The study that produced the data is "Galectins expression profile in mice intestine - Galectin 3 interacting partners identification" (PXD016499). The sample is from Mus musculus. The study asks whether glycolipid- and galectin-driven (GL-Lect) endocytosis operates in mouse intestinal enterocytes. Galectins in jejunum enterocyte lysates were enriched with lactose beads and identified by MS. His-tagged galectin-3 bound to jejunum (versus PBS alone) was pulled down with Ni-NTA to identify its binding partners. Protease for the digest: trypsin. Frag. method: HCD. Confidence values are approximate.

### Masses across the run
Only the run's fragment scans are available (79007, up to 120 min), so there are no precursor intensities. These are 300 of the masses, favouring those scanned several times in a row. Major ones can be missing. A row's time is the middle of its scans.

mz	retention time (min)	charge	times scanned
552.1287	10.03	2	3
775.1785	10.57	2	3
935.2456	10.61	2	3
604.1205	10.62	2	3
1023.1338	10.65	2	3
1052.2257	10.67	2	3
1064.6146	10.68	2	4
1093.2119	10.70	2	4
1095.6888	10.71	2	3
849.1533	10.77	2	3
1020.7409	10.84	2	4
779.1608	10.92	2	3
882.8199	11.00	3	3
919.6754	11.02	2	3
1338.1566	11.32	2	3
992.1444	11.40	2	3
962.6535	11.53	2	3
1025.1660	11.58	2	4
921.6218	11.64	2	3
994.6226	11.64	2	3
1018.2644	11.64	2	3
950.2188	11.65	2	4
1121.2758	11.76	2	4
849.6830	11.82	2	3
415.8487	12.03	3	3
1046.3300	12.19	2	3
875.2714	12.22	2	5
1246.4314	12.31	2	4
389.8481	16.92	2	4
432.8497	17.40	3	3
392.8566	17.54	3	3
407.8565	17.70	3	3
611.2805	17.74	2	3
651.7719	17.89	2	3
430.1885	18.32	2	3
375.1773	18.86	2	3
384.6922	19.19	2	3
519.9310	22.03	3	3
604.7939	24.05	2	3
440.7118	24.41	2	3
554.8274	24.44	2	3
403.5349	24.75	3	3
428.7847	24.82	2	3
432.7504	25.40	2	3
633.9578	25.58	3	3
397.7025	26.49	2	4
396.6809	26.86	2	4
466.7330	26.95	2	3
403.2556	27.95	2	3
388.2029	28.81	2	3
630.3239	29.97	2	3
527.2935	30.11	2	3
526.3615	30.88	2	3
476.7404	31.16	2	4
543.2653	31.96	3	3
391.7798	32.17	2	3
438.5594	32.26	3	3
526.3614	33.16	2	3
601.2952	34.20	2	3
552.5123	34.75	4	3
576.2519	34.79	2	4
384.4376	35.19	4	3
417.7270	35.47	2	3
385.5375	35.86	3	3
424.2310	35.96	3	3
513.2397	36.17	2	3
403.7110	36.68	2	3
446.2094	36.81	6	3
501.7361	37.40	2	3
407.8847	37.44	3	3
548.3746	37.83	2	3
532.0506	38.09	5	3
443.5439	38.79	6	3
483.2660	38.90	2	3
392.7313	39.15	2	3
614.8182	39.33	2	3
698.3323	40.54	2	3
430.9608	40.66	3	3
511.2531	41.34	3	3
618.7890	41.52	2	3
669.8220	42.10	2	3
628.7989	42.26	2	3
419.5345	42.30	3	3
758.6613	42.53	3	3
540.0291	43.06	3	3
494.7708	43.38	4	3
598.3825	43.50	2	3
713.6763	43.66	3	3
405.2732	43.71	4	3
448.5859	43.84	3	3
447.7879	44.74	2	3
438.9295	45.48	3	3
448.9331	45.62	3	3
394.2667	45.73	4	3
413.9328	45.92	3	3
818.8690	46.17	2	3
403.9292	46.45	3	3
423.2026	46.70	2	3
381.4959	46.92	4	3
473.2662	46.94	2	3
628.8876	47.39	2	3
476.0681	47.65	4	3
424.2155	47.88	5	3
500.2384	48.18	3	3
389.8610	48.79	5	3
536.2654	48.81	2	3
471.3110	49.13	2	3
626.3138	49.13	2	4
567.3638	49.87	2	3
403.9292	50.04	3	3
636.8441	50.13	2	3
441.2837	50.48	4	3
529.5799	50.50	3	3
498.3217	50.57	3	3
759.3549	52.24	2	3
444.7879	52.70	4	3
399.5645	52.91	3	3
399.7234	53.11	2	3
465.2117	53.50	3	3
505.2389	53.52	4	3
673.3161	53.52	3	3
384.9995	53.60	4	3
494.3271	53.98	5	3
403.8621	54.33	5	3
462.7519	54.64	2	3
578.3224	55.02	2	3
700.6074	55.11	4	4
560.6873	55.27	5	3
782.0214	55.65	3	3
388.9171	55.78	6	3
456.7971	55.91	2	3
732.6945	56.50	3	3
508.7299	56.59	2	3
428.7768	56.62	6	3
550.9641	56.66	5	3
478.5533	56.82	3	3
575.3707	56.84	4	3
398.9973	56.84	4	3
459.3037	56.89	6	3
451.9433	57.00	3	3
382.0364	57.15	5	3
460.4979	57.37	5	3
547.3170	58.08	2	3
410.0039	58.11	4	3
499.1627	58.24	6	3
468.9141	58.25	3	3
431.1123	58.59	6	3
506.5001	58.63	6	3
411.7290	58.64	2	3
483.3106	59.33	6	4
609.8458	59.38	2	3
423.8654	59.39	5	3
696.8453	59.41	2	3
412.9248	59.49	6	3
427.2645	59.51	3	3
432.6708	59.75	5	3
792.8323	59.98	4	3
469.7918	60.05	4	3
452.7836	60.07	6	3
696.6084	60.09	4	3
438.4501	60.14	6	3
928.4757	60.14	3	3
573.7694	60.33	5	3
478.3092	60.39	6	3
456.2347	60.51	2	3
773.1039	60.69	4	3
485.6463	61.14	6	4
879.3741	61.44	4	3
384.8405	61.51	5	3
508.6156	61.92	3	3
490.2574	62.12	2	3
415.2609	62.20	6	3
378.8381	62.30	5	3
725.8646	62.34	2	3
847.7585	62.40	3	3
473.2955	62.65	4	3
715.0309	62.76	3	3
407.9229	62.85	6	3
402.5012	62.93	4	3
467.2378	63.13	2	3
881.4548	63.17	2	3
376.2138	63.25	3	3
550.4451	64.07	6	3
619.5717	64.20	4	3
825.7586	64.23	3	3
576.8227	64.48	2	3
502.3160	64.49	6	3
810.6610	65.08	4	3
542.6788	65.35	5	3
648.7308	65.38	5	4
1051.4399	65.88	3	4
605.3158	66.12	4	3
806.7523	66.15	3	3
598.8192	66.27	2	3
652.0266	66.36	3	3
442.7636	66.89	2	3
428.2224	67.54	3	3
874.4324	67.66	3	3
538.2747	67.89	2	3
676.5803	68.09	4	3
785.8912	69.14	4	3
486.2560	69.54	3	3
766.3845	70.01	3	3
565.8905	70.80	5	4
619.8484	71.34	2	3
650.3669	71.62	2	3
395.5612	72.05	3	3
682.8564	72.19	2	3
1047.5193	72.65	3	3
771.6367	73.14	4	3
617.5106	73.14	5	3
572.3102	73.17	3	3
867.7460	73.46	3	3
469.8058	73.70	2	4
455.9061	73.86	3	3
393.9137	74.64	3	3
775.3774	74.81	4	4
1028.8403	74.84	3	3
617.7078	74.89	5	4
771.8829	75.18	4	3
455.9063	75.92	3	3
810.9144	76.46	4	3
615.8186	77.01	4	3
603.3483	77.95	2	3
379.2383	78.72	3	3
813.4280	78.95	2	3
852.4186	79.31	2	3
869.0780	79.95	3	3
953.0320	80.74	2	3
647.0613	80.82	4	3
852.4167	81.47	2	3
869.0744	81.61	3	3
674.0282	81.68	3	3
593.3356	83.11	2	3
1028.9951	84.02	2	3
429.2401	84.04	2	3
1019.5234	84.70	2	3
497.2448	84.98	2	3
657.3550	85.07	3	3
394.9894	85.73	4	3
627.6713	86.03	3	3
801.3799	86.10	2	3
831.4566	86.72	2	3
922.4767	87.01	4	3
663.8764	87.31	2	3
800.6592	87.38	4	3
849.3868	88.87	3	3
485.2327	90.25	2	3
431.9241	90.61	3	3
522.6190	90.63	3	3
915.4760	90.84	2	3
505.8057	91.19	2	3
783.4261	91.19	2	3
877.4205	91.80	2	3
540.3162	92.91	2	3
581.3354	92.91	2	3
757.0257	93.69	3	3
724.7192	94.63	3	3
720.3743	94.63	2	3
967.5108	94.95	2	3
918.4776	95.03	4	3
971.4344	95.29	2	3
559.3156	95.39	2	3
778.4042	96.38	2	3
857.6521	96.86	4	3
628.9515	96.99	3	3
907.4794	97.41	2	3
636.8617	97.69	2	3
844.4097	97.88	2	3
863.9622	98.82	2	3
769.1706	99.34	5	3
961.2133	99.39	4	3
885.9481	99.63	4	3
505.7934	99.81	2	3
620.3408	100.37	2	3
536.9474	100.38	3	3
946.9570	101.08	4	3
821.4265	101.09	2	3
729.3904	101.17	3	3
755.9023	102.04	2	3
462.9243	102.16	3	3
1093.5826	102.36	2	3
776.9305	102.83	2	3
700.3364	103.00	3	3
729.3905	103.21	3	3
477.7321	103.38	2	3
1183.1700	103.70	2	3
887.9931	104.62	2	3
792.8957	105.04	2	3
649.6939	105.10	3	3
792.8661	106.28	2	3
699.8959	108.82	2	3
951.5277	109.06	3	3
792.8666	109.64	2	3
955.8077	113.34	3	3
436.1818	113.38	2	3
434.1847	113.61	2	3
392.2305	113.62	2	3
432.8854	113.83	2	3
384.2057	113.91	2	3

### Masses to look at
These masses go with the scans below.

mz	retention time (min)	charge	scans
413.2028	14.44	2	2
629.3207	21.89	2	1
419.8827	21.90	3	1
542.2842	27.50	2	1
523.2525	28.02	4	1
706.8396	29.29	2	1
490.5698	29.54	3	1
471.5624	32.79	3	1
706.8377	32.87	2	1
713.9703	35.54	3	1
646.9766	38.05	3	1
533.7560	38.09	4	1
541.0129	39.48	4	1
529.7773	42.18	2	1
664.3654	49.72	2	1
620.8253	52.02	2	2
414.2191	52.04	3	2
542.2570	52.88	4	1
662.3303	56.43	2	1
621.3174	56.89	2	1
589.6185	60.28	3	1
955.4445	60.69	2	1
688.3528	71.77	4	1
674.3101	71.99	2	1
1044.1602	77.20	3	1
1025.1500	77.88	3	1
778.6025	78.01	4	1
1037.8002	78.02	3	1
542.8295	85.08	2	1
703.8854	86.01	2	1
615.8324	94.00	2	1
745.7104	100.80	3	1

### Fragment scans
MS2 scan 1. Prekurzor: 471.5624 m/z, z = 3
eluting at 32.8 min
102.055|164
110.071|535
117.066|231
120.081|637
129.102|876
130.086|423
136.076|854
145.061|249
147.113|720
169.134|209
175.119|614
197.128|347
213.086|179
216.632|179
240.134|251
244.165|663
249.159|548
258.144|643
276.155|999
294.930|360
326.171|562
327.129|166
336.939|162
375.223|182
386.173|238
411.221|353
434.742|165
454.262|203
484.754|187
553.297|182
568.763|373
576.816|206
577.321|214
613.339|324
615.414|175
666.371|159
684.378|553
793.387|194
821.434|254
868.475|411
Sequence: YLPDEKDAYGNK - 0.60 / other - 0.40
Labelled peaks: 102.055 = E immonium, 129.102 = y(1)-H2O, 130.086 = y(1)-NH3, 136.076 = Y immonium, 147.113 = y(1), 249.159 = a(2), 568.763 = y(10)++

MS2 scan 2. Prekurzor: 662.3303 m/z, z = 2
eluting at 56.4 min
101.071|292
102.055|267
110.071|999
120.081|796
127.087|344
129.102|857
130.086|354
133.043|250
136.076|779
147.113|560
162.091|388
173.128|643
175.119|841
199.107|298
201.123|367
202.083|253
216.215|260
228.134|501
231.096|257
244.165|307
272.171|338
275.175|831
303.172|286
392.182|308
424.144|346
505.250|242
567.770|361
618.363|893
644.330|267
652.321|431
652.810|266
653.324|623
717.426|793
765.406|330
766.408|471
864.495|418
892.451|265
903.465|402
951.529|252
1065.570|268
Sequence: EENSFVTQTLR - 0.99
Labelled peaks: 101.071 = Q immonium, 102.055 = a(1), 120.081 = F immonium, 175.119 = y(1), 231.096 = a(2), 618.363 = y(5), 653.324 = parent-H2O++, 717.426 = y(6), 864.495 = y(7), 951.529 = y(8), 1065.570 = y(9)

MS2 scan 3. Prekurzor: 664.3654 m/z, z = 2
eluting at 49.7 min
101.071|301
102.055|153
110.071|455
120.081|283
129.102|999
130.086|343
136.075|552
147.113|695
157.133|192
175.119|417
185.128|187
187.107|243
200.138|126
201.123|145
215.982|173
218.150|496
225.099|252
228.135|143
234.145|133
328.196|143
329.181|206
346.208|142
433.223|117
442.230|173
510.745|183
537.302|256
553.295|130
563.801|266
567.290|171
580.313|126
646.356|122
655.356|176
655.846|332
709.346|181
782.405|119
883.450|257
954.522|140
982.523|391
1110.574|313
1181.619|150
Sequence: (+26)-LDRLEETVQAK - 0.75 / other - 0.25
Labelled peaks: 101.071 = Q immonium, 102.055 = E immonium, 129.102 = y(1)-H2O, 130.086 = y(1)-NH3, 147.113 = y(1), 200.138 = y(2)-H2O, 201.123 = y(2)-NH3, 218.150 = y(2), 228.135 = int(VQ), 328.196 = y(3)-H2O, 329.181 = y(3)-NH3, 346.208 = y(3), 433.223 = b(7)-H2O++, 442.230 = b(7)++, 537.302 = y(9)++, 655.356 = parent-H2O++, 655.846 = parent-NH3++, 782.405 = b(6), 883.450 = b(7), 954.522 = a(8), 982.523 = b(8), 1110.574 = b(9), 1181.619 = b(10)

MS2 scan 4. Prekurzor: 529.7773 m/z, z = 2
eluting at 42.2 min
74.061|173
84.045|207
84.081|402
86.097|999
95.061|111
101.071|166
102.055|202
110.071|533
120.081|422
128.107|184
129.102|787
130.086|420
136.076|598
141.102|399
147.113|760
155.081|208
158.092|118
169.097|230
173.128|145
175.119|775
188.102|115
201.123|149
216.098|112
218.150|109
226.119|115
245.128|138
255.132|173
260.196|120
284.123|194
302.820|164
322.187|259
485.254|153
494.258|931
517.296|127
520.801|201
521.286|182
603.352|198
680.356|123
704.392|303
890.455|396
Sequence: APGETSLIDR - 0.99
Labelled peaks: 74.061 = T immonium, 84.045 = E-H2O immonium, 86.097 = L/I immonium, 102.055 = E immonium, 141.102 = a(2), 158.092 = y(1)-NH3, 169.097 = b(2), 175.119 = y(1), 226.119 = b(3), 284.123 = int(PGE), 485.254 = y(9)-H2O++, 494.258 = y(9)++, 603.352 = y(5), 704.392 = y(6), 890.455 = y(8)

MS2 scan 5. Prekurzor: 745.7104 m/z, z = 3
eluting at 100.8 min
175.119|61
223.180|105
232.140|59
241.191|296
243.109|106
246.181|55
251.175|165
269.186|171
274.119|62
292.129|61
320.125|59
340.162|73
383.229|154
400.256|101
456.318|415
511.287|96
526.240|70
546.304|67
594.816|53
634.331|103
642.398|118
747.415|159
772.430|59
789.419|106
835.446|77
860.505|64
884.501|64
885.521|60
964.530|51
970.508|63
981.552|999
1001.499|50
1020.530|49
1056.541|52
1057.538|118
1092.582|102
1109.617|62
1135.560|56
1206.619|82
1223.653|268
Sequence: KPTTTM(ox)IPDVDC(cam)LLW(diox)AIGR - 0.85 / other - 0.15
Labelled peaks: 175.119 = y(1), 232.140 = y(2), 511.287 = b(5)-H2O, 634.331 = y(5), 747.415 = y(6), 789.419 = b(7), 860.505 = y(7), 1001.499 = b(9), 1020.530 = y(8), 1135.560 = y(9)

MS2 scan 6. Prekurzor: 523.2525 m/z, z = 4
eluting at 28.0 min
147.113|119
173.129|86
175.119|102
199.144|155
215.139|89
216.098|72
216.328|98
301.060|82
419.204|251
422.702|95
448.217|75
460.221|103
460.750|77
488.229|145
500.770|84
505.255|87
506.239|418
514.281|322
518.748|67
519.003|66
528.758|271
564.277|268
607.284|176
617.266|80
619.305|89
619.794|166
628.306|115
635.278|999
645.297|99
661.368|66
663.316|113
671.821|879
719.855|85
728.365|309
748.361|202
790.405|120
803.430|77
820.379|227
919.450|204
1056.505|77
Sequence: RFDSELSQAHEETQREK - 0.99
Labelled peaks: 147.113 = y(1), 216.098 = int(SQ), 419.204 = b(3), 448.217 = y(11)+++, 488.229 = b(4)-H2O, 506.239 = b(4), 518.748 = parent-H2O++++, 519.003 = parent-H2O++++ M+1, 528.758 = y(8)++, 564.277 = y(9)++, 607.284 = a(5), 617.266 = b(5)-H2O, 619.305 = y(10)-H2O++, 619.794 = y(10)-NH3++, 628.306 = y(10)++, 635.278 = b(5), 645.297 = y(16)+++, 661.368 = y(5), 671.821 = y(11)++, 719.855 = y(12)-NH3++, 728.365 = y(12)++, 748.361 = b(6), 790.405 = y(6), 919.450 = y(7), 1056.505 = y(8)

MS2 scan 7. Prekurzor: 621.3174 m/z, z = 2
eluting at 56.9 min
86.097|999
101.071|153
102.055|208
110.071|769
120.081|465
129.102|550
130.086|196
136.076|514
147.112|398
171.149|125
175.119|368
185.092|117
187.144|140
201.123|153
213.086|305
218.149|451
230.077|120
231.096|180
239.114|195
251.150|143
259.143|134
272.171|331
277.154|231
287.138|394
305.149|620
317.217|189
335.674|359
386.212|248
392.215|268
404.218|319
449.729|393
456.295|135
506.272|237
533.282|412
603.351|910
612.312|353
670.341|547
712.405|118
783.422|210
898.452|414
Sequence: ETLN(deam)LHFNPR - 0.99
Labelled peaks: 86.097 = L/I immonium, 102.055 = a(1), 110.071 = H immonium, 120.081 = F immonium, 175.119 = y(1), 213.086 = b(2)-H2O, 231.096 = b(2), 251.150 = int(LH), 272.171 = y(2), 335.674 = y(5)++, 386.212 = y(3), 392.215 = y(6)++, 449.729 = y(7)++, 506.272 = y(8)++, 533.282 = y(4), 612.312 = parent-H2O++, 670.341 = y(5), 783.422 = y(6), 898.452 = y(7)

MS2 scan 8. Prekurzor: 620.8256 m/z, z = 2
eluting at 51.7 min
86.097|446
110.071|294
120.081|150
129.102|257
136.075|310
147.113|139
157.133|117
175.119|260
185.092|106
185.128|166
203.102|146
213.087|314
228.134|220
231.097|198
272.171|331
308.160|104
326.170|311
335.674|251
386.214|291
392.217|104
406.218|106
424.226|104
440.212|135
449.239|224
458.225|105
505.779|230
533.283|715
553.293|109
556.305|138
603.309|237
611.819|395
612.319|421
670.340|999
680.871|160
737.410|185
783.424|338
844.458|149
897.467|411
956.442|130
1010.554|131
Compared with scan 7, the neutral mass is about 0.98 Da lighter. Shared peaks include scan 7's y(1), y(2), y(3), y(4), y(5), y(5)++, y(6) and y(6)++. Shifted by that mass, divided by the ion's charge: scan 7's y(7) to 897.467, y(7)++ to 449.239, y(8)++ to 505.779.
Sequence: ETLNLHFNPR - 0.99
Labelled peaks: 86.097 = L/I immonium, 110.071 = H immonium, 120.081 = F immonium, 175.119 = y(1), 203.102 = a(2), 213.087 = b(2)-H2O, 228.134 = int(LN), 231.097 = b(2), 272.171 = y(2), 326.170 = b(3)-H2O, 335.674 = y(5)++, 386.214 = y(3), 392.217 = y(6)++, 440.212 = b(4)-H2O, 449.239 = y(7)++, 458.225 = b(4), 505.779 = y(8)++, 533.283 = y(4), 553.293 = b(5)-H2O, 556.305 = y(9)++, 611.819 = parent-H2O++, 612.319 = parent-H2O++ M+1, 670.340 = y(5), 783.424 = y(6), 897.467 = y(7), 1010.554 = y(8)

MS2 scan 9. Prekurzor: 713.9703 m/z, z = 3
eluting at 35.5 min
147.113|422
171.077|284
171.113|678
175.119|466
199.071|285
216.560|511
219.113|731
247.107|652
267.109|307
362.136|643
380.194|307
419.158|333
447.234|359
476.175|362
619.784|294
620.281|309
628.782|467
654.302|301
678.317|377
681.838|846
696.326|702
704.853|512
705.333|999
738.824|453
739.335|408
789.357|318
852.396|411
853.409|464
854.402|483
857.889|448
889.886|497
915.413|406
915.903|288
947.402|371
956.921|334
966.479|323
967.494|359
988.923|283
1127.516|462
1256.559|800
Sequence: (+26)-YGDGGSTFQSTTGHC(cam)VHM(ox)R - 0.25 / other - 0.75
Labelled peaks: 175.119 = y(1), 219.113 = a(2), 247.107 = b(2), 362.136 = b(3), 419.158 = b(4), 476.175 = b(5), 738.824 = y(12)++, 789.357 = y(13)++, 857.889 = y(16)-CH4SO++, 889.886 = y(16)++, 947.402 = y(17)++

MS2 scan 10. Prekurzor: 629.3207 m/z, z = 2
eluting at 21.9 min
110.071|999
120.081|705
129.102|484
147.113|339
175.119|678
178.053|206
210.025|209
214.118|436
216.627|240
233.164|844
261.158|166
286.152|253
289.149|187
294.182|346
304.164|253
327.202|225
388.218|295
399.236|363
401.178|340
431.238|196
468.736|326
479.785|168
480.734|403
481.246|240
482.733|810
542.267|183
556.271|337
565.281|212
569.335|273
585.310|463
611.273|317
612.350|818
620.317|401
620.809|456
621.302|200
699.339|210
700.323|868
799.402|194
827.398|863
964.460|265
Sequence: REDQGLQHFK - 0.99
Labelled peaks: 110.071 = H immonium, 120.081 = F immonium, 129.102 = y(1)-H2O, 147.113 = y(1), 286.152 = b(2), 294.182 = y(2), 401.178 = b(3), 431.238 = y(3), 482.733 = b(8)++, 542.267 = y(4)-NH3, 556.271 = b(9)++, 620.317 = parent-H2O++, 620.809 = parent-NH3++, 699.339 = b(6), 799.402 = a(7), 827.398 = b(7), 964.460 = b(8)

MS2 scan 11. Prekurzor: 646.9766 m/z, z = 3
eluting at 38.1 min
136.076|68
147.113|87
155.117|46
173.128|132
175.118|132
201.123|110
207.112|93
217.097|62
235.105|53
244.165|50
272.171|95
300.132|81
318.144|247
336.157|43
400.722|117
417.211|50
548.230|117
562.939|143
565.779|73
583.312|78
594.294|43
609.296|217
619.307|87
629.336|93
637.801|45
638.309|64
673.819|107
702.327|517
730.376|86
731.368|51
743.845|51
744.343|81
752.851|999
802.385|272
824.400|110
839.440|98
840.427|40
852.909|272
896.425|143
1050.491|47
Sequence: FSTVTGESGSADTVRD(cam)PR - 0.65 / FSTVTGESGSAD(cam)TVRDPR - 0.05 / other - 0.30
Labelled peaks for the first candidate: 173.128 = int(TV-CO), 175.118 = y(1), 201.123 = int(TV), 207.112 = a(2), 217.097 = b(2)-H2O, 235.105 = b(2), 272.171 = y(2), 318.144 = b(3)-H2O, 336.157 = b(3), 400.722 = y(6)++, 417.211 = b(4)-H2O, 565.779 = y(10)++, 609.296 = y(11)++, 673.819 = y(12)++, 702.327 = y(13)++, 743.845 = y(14)-H2O++, 744.343 = y(14)-NH3++, 752.851 = y(14)++, 802.385 = y(15)++, 852.909 = y(16)++, 896.425 = y(17)++

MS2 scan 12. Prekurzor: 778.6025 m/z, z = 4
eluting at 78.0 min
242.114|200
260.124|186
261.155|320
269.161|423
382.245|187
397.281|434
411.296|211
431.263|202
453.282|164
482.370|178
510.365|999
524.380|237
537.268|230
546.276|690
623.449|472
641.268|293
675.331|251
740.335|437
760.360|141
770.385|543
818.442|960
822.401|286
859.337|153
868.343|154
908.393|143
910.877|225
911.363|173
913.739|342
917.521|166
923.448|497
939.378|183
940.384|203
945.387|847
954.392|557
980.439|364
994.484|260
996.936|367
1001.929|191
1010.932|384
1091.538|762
Sequence: TASIDSNQEPYAHAAPESIPATFEDAVNK with a calcium ion in place of two protons (+37.947 Da) (unlocalised) - 0.40 / other - 0.60
Labelled peaks: 242.114 = b(3)-H2O, 260.124 = b(3), 261.155 = y(2), 431.263 = y(4), 537.268 = y(10)-H2O++, 546.276 = y(10)++, 675.331 = y(6), 822.401 = y(7), 910.877 = b(17)++, 913.739 = y(25)+++, 923.448 = y(8), 945.387 = b(18)-H2O++, 954.392 = b(18)++, 980.439 = y(27)+++, 994.484 = y(9), 1001.929 = b(19)-H2O++, 1010.932 = b(19)++, 1091.538 = y(10)

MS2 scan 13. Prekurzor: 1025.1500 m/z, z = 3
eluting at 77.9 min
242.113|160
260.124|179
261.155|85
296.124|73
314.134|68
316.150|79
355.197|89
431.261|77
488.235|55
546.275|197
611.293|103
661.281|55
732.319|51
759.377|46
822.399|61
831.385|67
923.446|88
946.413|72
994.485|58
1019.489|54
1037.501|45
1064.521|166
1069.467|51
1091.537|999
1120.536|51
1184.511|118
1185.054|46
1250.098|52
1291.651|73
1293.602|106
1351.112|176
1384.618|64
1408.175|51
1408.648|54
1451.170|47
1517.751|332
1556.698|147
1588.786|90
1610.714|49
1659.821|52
Sequence: TASIDSNQEPYAHAAPESIPATFEDAVNK - 0.99
Labelled peaks: 242.113 = b(3)-H2O, 260.124 = b(3), 261.155 = y(2), 296.124 = int(PES-H2O), 314.134 = int(PES), 316.150 = int(SID), 355.197 = b(4)-H2O, 431.261 = y(4), 488.235 = b(5), 546.275 = y(10)++, 611.293 = int(PYAHAA), 661.281 = int(PATFED), 759.377 = y(14)++, 822.399 = y(7), 923.446 = y(8), 946.413 = b(9), 994.485 = y(9), 1064.521 = y(20)++, 1091.537 = y(10), 1120.536 = y(21)-NH3++, 1250.098 = y(23)++, 1291.651 = y(12), 1293.602 = y(24)++, 1351.112 = y(25)++, 1451.170 = y(27)++, 1517.751 = y(14), 1556.698 = b(15), 1588.786 = y(15), 1659.821 = y(16)

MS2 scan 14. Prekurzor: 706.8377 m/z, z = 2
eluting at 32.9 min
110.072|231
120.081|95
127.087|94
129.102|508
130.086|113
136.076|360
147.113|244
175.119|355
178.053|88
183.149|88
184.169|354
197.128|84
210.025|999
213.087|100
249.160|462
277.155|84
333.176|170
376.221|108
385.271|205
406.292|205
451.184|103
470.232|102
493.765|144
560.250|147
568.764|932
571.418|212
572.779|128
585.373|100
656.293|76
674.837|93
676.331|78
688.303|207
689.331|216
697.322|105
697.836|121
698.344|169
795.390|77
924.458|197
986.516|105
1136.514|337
Sequence: YLPDEKDAYGNK - 0.90
Labelled peaks: 129.102 = y(1)-H2O, 130.086 = y(1)-NH3, 136.076 = Y immonium, 147.113 = y(1), 249.160 = a(2), 277.155 = b(2), 560.250 = y(10)-NH3++, 568.764 = y(10)++, 656.293 = int(PDEKDA), 697.836 = parent-H2O++, 698.344 = parent-H2O++ M+1, 795.390 = y(7), 924.458 = y(8), 1136.514 = y(10)

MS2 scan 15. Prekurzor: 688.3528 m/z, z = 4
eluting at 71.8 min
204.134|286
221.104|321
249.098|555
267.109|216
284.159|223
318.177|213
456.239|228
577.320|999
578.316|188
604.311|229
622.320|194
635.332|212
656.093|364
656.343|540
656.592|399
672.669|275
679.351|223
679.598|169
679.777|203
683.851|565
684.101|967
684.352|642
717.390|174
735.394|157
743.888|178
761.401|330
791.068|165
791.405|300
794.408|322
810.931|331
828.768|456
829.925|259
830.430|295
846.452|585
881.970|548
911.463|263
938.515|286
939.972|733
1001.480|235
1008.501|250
Sequence: (ac)-SHIEIIHGYATFADGPRPTVEVNGK - 0.85 / other - 0.15
Labelled peaks: 204.134 = y(2), 249.098 = b(2)-H2O, 267.109 = b(2), 318.177 = y(3), 456.239 = b(8)-H2O++, 577.320 = y(11)++, 604.311 = b(5)-H2O, 622.320 = b(5), 656.093 = y(24)++++, 656.343 = y(24)++++ M+1, 656.592 = y(24)++++ M+2, 672.669 = y(19)+++, 683.851 = parent-H2O++++, 684.101 = parent-NH3++++, 684.352 = parent-NH3++++ M+1, 717.390 = b(6)-H2O, 743.888 = y(14)++, 791.068 = y(22)+++, 791.405 = y(22)+++ M+1, 794.408 = y(15)++, 828.768 = y(23)+++, 829.925 = y(16)++, 830.430 = y(16)++ M+1, 911.463 = y(17)++, 939.972 = y(18)++, 1008.501 = y(19)++

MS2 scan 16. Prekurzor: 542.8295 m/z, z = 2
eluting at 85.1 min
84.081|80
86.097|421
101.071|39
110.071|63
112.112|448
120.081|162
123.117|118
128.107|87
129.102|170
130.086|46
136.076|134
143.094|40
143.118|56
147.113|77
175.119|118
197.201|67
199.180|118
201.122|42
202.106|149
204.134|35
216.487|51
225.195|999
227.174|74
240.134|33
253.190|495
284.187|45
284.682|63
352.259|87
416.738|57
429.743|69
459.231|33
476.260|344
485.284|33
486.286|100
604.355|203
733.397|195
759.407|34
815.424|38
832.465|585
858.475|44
Sequence: not identified

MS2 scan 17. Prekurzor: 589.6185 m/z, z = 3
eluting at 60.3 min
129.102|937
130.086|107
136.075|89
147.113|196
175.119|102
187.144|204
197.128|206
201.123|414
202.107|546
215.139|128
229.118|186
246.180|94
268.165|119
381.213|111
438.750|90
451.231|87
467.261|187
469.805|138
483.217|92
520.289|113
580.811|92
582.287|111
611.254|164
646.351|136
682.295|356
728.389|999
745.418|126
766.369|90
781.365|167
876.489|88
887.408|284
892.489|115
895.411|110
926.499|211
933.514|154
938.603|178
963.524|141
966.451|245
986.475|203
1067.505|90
Sequence: LTEREEEVVAC(cam)FER - 0.99
Labelled peaks: 175.119 = y(1), 187.144 = a(2), 197.128 = b(2)-H2O, 215.139 = b(2), 451.231 = y(3), 611.254 = y(4), 682.295 = y(5), 781.365 = y(6), 887.408 = b(7), 986.475 = b(8)

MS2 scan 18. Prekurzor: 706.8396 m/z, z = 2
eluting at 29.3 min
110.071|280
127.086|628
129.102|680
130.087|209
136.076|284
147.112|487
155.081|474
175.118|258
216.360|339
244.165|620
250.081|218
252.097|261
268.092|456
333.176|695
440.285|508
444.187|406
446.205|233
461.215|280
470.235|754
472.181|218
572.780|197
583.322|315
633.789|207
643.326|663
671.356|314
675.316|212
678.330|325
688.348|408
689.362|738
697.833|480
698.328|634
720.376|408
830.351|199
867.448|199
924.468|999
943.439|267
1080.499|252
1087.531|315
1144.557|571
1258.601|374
Sequence: GPNGYGFHLHGEK - 0.99
Labelled peaks: 110.071 = H immonium, 127.086 = a(2), 129.102 = y(1)-H2O, 130.087 = y(1)-NH3, 136.076 = Y immonium, 147.112 = y(1), 155.081 = b(2), 252.097 = b(3)-NH3, 333.176 = y(3), 470.235 = y(4), 472.181 = b(5)-NH3, 572.780 = y(10)++, 583.322 = y(5), 633.789 = b(12)++, 678.330 = y(12)++, 697.833 = parent-H2O++, 698.328 = parent-NH3++, 720.376 = y(6), 830.351 = b(8), 867.448 = y(7), 924.468 = y(8), 943.439 = b(9), 1080.499 = b(10), 1087.531 = y(9), 1144.557 = y(10), 1258.601 = y(11)

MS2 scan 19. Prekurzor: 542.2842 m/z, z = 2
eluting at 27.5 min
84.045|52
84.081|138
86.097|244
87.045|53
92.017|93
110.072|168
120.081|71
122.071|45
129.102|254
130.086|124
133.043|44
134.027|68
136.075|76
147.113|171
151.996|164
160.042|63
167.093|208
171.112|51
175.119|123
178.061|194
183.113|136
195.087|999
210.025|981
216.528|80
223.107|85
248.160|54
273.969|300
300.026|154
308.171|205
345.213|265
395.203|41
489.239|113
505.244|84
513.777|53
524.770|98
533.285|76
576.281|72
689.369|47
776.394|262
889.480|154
Sequence: GHISLAC(cam)PTK - 0.99
Labelled peaks: 84.081 = K-NH3 immonium, 86.097 = L/I immonium, 110.072 = H immonium, 129.102 = y(1)-H2O, 130.086 = y(1)-NH3, 133.043 = C(cam) immonium, 147.113 = y(1), 167.093 = a(2), 195.087 = b(2), 248.160 = y(2), 308.171 = b(3), 345.213 = y(3), 395.203 = b(4), 505.244 = y(4), 513.777 = y(9)++, 576.281 = y(5), 689.369 = y(6), 776.394 = y(7), 889.480 = y(8)

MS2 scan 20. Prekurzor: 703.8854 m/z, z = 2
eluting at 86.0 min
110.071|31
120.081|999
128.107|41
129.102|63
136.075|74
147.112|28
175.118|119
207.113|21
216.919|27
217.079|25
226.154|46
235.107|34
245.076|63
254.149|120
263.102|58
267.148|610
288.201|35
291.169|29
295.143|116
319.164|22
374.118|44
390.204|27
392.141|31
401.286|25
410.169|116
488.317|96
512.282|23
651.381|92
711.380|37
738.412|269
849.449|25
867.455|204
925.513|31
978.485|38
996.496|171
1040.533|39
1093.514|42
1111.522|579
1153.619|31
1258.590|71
Sequence: (+26)-LNLDTLAQHLDK - 0.40 / other - 0.60
Labelled peaks: 110.071 = H immonium, 129.102 = y(1)-H2O, 147.112 = y(1), 226.154 = a(2), 254.149 = b(2), 512.282 = y(4), 711.380 = y(6), 925.513 = y(8), 1040.533 = y(9), 1153.619 = y(10)

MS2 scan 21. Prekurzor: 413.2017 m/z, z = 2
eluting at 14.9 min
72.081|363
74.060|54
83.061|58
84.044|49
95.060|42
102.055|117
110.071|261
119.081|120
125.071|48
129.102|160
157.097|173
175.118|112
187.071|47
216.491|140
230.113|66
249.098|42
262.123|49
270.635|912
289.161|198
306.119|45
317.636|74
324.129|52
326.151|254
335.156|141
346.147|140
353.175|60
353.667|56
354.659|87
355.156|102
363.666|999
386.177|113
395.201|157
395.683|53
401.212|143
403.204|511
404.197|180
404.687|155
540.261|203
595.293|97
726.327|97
Sequence: VGEHNGGR - 0.99
Labelled peaks: 72.081 = V immonium, 84.044 = E-H2O immonium, 102.055 = E immonium, 110.071 = H immonium, 129.102 = a(2), 157.097 = b(2), 175.118 = y(1), 187.071 = int(GE), 262.123 = y(5)-NH3++, 270.635 = y(5)++, 289.161 = y(3), 306.119 = int(GEH-H2O), 324.129 = int(GEH), 335.156 = y(6)++, 354.659 = y(7)-H2O++, 355.156 = y(7)-NH3++, 363.666 = y(7)++, 386.177 = y(4)-NH3, 403.204 = y(4), 404.197 = parent-H2O++, 404.687 = parent-NH3++, 540.261 = y(5), 726.327 = y(7)

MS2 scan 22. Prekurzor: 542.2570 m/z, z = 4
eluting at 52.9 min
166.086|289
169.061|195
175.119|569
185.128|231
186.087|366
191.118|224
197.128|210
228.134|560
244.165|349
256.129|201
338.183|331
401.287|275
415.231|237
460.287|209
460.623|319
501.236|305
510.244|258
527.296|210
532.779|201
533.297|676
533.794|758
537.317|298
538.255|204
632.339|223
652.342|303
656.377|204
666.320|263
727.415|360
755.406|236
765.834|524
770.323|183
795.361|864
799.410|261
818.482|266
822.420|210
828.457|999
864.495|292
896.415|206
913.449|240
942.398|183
Sequence: GQLSHIPSDC(cam)SANFDFSRK - 0.90
Labelled peaks: 169.061 = b(2)-NH3, 186.087 = b(2), 537.317 = y(4), 652.342 = y(5), 765.834 = y(13)++, 799.410 = y(6), 896.415 = y(7)-NH3, 913.449 = y(7)

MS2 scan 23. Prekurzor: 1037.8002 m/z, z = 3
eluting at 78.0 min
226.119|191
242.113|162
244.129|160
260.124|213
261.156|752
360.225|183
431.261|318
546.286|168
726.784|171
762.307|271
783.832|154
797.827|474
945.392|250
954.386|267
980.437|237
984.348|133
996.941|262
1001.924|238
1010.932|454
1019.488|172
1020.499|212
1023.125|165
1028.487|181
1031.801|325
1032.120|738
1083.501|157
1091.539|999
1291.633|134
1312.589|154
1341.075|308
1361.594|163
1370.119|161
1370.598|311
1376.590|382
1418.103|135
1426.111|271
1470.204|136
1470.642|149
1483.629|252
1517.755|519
Relative to scan 13, the neutral mass is about 37.95 Da heavier. The peaks in common include that scan's b(3), y(2), y(4), y(10), y(12) and y(14). Shifted by that mass, divided by the ion's charge: scan 13's b(9) to 984.348, y(24)++ to 1312.589.
Sequence: TASIDSNQEPYAHAAPESIPATFEDAVNK with a calcium ion in place of two protons (+37.947 Da) (unlocalised) - 0.90
Labelled peaks: 242.113 = b(3)-H2O, 244.129 = y(2)-NH3, 260.124 = b(3), 261.156 = y(2), 360.225 = y(3), 431.261 = y(4), 546.286 = y(5), 726.784 = b(13)++, 762.307 = b(14)++, 797.827 = b(15)++, 945.392 = b(18)-H2O++, 954.386 = b(18)++, 980.437 = y(27)+++, 984.348 = b(9), 1001.924 = b(19)-H2O++, 1010.932 = b(19)++, 1031.801 = parent-H2O+++, 1032.120 = parent-NH3+++, 1091.539 = y(10), 1291.633 = y(12), 1312.589 = y(24)++, 1341.075 = b(25)++, 1361.594 = y(25)-NH3++, 1370.119 = y(25)++, 1376.590 = b(26)++, 1418.103 = y(26)-NH3++, 1426.111 = b(27)++, 1517.755 = y(14)

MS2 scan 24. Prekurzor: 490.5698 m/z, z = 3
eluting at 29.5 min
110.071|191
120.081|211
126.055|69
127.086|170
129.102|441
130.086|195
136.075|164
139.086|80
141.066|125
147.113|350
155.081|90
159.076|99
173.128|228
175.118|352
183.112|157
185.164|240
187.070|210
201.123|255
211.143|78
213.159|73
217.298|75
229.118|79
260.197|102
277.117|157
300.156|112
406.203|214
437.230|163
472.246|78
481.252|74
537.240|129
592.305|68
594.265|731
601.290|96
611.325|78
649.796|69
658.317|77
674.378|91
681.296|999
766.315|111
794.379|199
Sequence: GPNGYGFH(cam)LHGEK - 0.15 / GPNGYGFHLH(cam)GEK - 0.15 / GPNGYGFHLHGE(cam)K - 0.05 / other - 0.65
Labelled peaks for the first candidate: 110.071 = H immonium, 120.081 = F immonium, 127.086 = a(2), 129.102 = y(1)-H2O, 130.086 = y(1)-NH3, 136.075 = Y immonium, 147.113 = y(1), 155.081 = b(2), 601.290 = y(10)++, 649.796 = y(11)-NH3++, 658.317 = y(11)++

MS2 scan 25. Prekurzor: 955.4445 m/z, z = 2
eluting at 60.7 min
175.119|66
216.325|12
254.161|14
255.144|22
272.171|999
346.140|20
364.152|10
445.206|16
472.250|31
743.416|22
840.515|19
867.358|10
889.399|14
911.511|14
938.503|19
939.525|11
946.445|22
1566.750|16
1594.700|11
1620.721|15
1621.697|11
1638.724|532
Sequence: (fo)-FSTVTGESGSADTVRDPR - 0.35 / FS(fo)TVTGESGSADTVRDPR - 0.05 / other - 0.60
Labelled peaks for the first candidate: 175.119 = y(1), 254.161 = y(2)-H2O, 255.144 = y(2)-NH3, 272.171 = y(2), 346.140 = b(3)-H2O, 364.152 = b(3), 445.206 = b(4)-H2O, 472.250 = int(DTVR), 743.416 = y(6), 946.445 = parent-H2O++, 1620.721 = b(16)-H2O, 1621.697 = b(16)-NH3, 1638.724 = b(16)

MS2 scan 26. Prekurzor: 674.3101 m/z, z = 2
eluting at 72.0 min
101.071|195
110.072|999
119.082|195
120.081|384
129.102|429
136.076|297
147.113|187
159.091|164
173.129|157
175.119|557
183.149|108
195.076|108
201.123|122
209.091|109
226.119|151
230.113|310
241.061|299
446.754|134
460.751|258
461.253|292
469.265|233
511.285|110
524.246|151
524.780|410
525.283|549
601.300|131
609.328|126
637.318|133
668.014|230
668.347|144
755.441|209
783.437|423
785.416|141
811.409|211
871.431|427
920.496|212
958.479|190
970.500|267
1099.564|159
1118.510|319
Sequence: TQC(cam)FGSRPFTF - 0.90
Labelled peaks: 101.071 = Q immonium, 120.081 = F immonium, 230.113 = b(2), 811.409 = y(7), 958.479 = y(8), 1118.510 = y(9)

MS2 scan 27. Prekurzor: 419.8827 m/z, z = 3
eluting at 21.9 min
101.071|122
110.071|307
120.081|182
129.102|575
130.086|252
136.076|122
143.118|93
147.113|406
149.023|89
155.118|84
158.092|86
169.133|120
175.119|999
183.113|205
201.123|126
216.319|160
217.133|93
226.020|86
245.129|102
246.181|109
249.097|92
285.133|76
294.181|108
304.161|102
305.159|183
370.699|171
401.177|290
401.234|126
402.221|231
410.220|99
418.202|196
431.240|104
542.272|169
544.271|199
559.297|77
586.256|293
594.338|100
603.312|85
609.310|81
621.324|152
Same neutral mass as scan 10, in a different charge state and at about the same time. The peaks in common include that scan's b(3), y(1), y(2) and y(3).
Sequence: REDQGLQHFK - 0.99
Labelled peaks: 101.071 = Q immonium, 110.071 = H immonium, 120.081 = F immonium, 129.102 = y(1)-H2O, 130.086 = y(1)-NH3, 147.113 = y(1), 294.181 = y(2), 401.177 = b(3), 431.240 = y(3), 542.272 = y(4)-NH3, 559.297 = y(4), 586.256 = b(5)

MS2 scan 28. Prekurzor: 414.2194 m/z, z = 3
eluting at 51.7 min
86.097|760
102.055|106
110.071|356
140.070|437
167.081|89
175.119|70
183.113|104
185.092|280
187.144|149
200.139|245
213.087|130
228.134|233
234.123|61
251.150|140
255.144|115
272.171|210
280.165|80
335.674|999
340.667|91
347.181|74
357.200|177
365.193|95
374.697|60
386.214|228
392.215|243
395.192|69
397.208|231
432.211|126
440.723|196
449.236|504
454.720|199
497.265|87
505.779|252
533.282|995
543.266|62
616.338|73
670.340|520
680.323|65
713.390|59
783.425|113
Same neutral mass as scan 8, in a different charge state and at about the same time. Shared peaks include that scan's y(3), y(4), y(5), y(5)++, y(6), y(6)++, y(7)++ and y(8)++.
Sequence: ETLNLHFNPR - 0.99
Labelled peaks: 86.097 = L/I immonium, 102.055 = a(1), 110.071 = H immonium, 175.119 = y(1), 200.139 = int(LN-CO), 213.087 = b(2)-H2O, 228.134 = int(LN), 251.150 = int(LH), 255.144 = y(2)-NH3, 272.171 = y(2), 335.674 = y(5)++, 365.193 = int(NLH), 386.214 = y(3), 392.215 = y(6)++, 440.723 = y(7)-NH3++, 449.236 = y(7)++, 497.265 = y(8)-NH3++, 505.779 = y(8)++, 533.282 = y(4), 670.340 = y(5), 783.425 = y(6)

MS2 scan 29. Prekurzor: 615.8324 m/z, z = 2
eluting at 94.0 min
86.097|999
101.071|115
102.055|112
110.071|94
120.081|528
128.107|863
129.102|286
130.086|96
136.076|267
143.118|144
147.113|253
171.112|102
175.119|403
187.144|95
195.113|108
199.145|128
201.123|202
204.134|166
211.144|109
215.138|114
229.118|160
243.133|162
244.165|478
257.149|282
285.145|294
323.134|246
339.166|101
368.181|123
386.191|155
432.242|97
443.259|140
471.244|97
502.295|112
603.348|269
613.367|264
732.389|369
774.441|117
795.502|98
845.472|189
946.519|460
Sequence: (ac)-LETLETIVDR - 0.80 / other - 0.20
Labelled peaks: 86.097 = L/I immonium, 102.055 = E immonium, 128.107 = a(1), 175.119 = y(1), 187.144 = int(TL-CO), 215.138 = int(TL), 243.133 = int(LE), 257.149 = a(2), 285.145 = b(2), 368.181 = b(3)-H2O, 386.191 = b(3), 502.295 = y(4), 603.348 = y(5), 732.389 = y(6), 845.472 = y(7), 946.519 = y(8)

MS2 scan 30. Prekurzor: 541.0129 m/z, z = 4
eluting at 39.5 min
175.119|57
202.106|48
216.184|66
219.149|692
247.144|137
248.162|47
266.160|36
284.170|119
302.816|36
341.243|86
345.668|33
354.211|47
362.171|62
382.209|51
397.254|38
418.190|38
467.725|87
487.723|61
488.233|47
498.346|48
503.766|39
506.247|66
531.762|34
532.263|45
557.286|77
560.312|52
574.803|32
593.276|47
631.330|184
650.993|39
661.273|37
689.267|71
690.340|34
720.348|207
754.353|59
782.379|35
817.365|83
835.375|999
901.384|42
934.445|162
Sequence: EWTDSFRRFVDYC(cam)LHK via the M+2 peak - 0.90
Labelled peaks: 219.149 = int(FV-CO), 247.144 = int(FV), 266.160 = y(2)-H2O, 284.170 = y(2), 362.171 = int(FVD), 397.254 = y(3), 418.190 = y(6)++, 467.725 = y(7)++, 532.263 = y(8)-H2O++, 557.286 = y(4), 720.348 = y(5), 817.365 = y(6)-H2O, 835.375 = y(6), 934.445 = y(7)

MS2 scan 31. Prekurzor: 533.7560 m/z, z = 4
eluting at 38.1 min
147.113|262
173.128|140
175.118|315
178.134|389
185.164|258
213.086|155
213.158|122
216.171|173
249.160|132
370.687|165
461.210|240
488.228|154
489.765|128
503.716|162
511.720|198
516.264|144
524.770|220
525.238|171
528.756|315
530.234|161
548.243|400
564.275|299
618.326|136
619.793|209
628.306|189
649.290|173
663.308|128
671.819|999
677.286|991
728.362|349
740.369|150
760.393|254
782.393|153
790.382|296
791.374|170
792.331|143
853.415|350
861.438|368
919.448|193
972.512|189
Relative to scan 6, the neutral mass is about 42.01 Da heavier. The peaks in common include scan 6's y(1), y(7), y(8)++, y(9)++, y(10)++, y(11)++ and y(12)++. Shifted by that mass: scan 6's b(3) to 461.210, b(4) to 548.243, b(5) to 677.286.
Sequence: (ac)-RFDSELSQAHEETQREK - 0.85 / other - 0.15
Labelled peaks: 147.113 = y(1), 461.210 = b(3), 528.756 = y(8)++, 530.234 = b(4)-H2O, 548.243 = b(4), 564.275 = y(9)++, 619.793 = y(10)-NH3++, 628.306 = y(10)++, 649.290 = a(5), 663.308 = y(11)-NH3++, 671.819 = y(11)++, 677.286 = b(5), 728.362 = y(12)++, 919.448 = y(7)

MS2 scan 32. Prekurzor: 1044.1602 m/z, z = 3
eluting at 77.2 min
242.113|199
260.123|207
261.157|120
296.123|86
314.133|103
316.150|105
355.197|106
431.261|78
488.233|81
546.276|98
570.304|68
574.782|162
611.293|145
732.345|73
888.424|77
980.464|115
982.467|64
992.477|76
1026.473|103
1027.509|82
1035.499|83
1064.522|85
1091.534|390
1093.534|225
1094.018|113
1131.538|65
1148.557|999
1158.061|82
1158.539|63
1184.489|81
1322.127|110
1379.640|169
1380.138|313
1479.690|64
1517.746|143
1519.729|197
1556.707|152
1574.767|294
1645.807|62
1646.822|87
Sequence: TASIDSNQEPYAHAAPESIPATFED(cam)AVNK - 0.25 / TASIDSNQEPYAHAAPESIPATFE(cam)DAVNK - 0.15 / other - 0.60
Labelled peaks for the first candidate: 242.113 = b(3)-H2O, 260.123 = b(3), 261.157 = y(2), 296.123 = int(PES-H2O), 314.133 = int(PES), 316.150 = int(SID), 355.197 = b(4)-H2O, 431.261 = y(4), 488.233 = b(5), 574.782 = y(10)++, 611.293 = int(PYAHAA), 732.345 = y(6), 980.464 = y(8), 1035.499 = y(19)-H2O++, 1131.538 = y(10)-NH3, 1148.557 = y(10), 1322.127 = y(24)++, 1379.640 = y(25)++, 1380.138 = y(25)++ M+1, 1479.690 = y(27)++, 1556.707 = b(15), 1574.767 = y(14), 1645.807 = y(15), 1646.822 = y(15) M+1

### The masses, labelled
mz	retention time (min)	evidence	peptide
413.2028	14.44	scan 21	VGEHNGGR
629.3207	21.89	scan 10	REDQGLQHFK
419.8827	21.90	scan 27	REDQGLQHFK
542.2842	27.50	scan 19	GHISLAC(cam)PTK
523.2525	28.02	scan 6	RFDSELSQAHEETQREK
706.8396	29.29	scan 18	GPNGYGFHLHGEK
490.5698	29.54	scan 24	GPNGYGFH(cam)LHGEK (only a guess)
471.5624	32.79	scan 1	YLPDEKDAYGNK (uncertain)
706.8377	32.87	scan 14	YLPDEKDAYGNK
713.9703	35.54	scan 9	(+26)-YGDGGSTFQSTTGHC(cam)VHM(ox)R (only a guess)
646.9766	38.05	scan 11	FSTVTGESGSADTVRD(cam)PR (uncertain)
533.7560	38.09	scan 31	(ac)-RFDSELSQAHEETQREK
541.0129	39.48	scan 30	EWTDSFRRFVDYC(cam)LHK via the M+2 peak
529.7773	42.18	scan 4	APGETSLIDR
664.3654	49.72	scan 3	(+26)-LDRLEETVQAK (uncertain)
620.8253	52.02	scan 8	ETLNLHFNPR
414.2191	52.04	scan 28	ETLNLHFNPR
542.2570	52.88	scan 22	GQLSHIPSDC(cam)SANFDFSRK
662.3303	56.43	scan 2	EENSFVTQTLR
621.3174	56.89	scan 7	ETLN(deam)LHFNPR
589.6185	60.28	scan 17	LTEREEEVVAC(cam)FER
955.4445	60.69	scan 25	(fo)-FSTVTGESGSADTVRDPR (only a guess)
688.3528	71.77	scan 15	(ac)-SHIEIIHGYATFADGPRPTVEVNGK
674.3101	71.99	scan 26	TQC(cam)FGSRPFTF
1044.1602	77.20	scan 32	TASIDSNQEPYAHAAPESIPATFED(cam)AVNK (only a guess)
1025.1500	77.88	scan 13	TASIDSNQEPYAHAAPESIPATFEDAVNK
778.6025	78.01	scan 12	TASIDSNQEPYAHAAPESIPATFEDAVNK with a calcium ion in place of two protons (+37.947 Da); the site is not settled (only a guess)
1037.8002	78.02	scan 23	TASIDSNQEPYAHAAPESIPATFEDAVNK with a calcium ion in place of two protons (+37.947 Da) (unlocalised)
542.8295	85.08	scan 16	unknown
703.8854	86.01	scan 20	(+26)-LNLDTLAQHLDK (only a guess)
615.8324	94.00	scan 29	(ac)-LETLETIVDR (uncertain)
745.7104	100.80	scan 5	KPTTTM(ox)IPDVDC(cam)LLW(diox)AIGR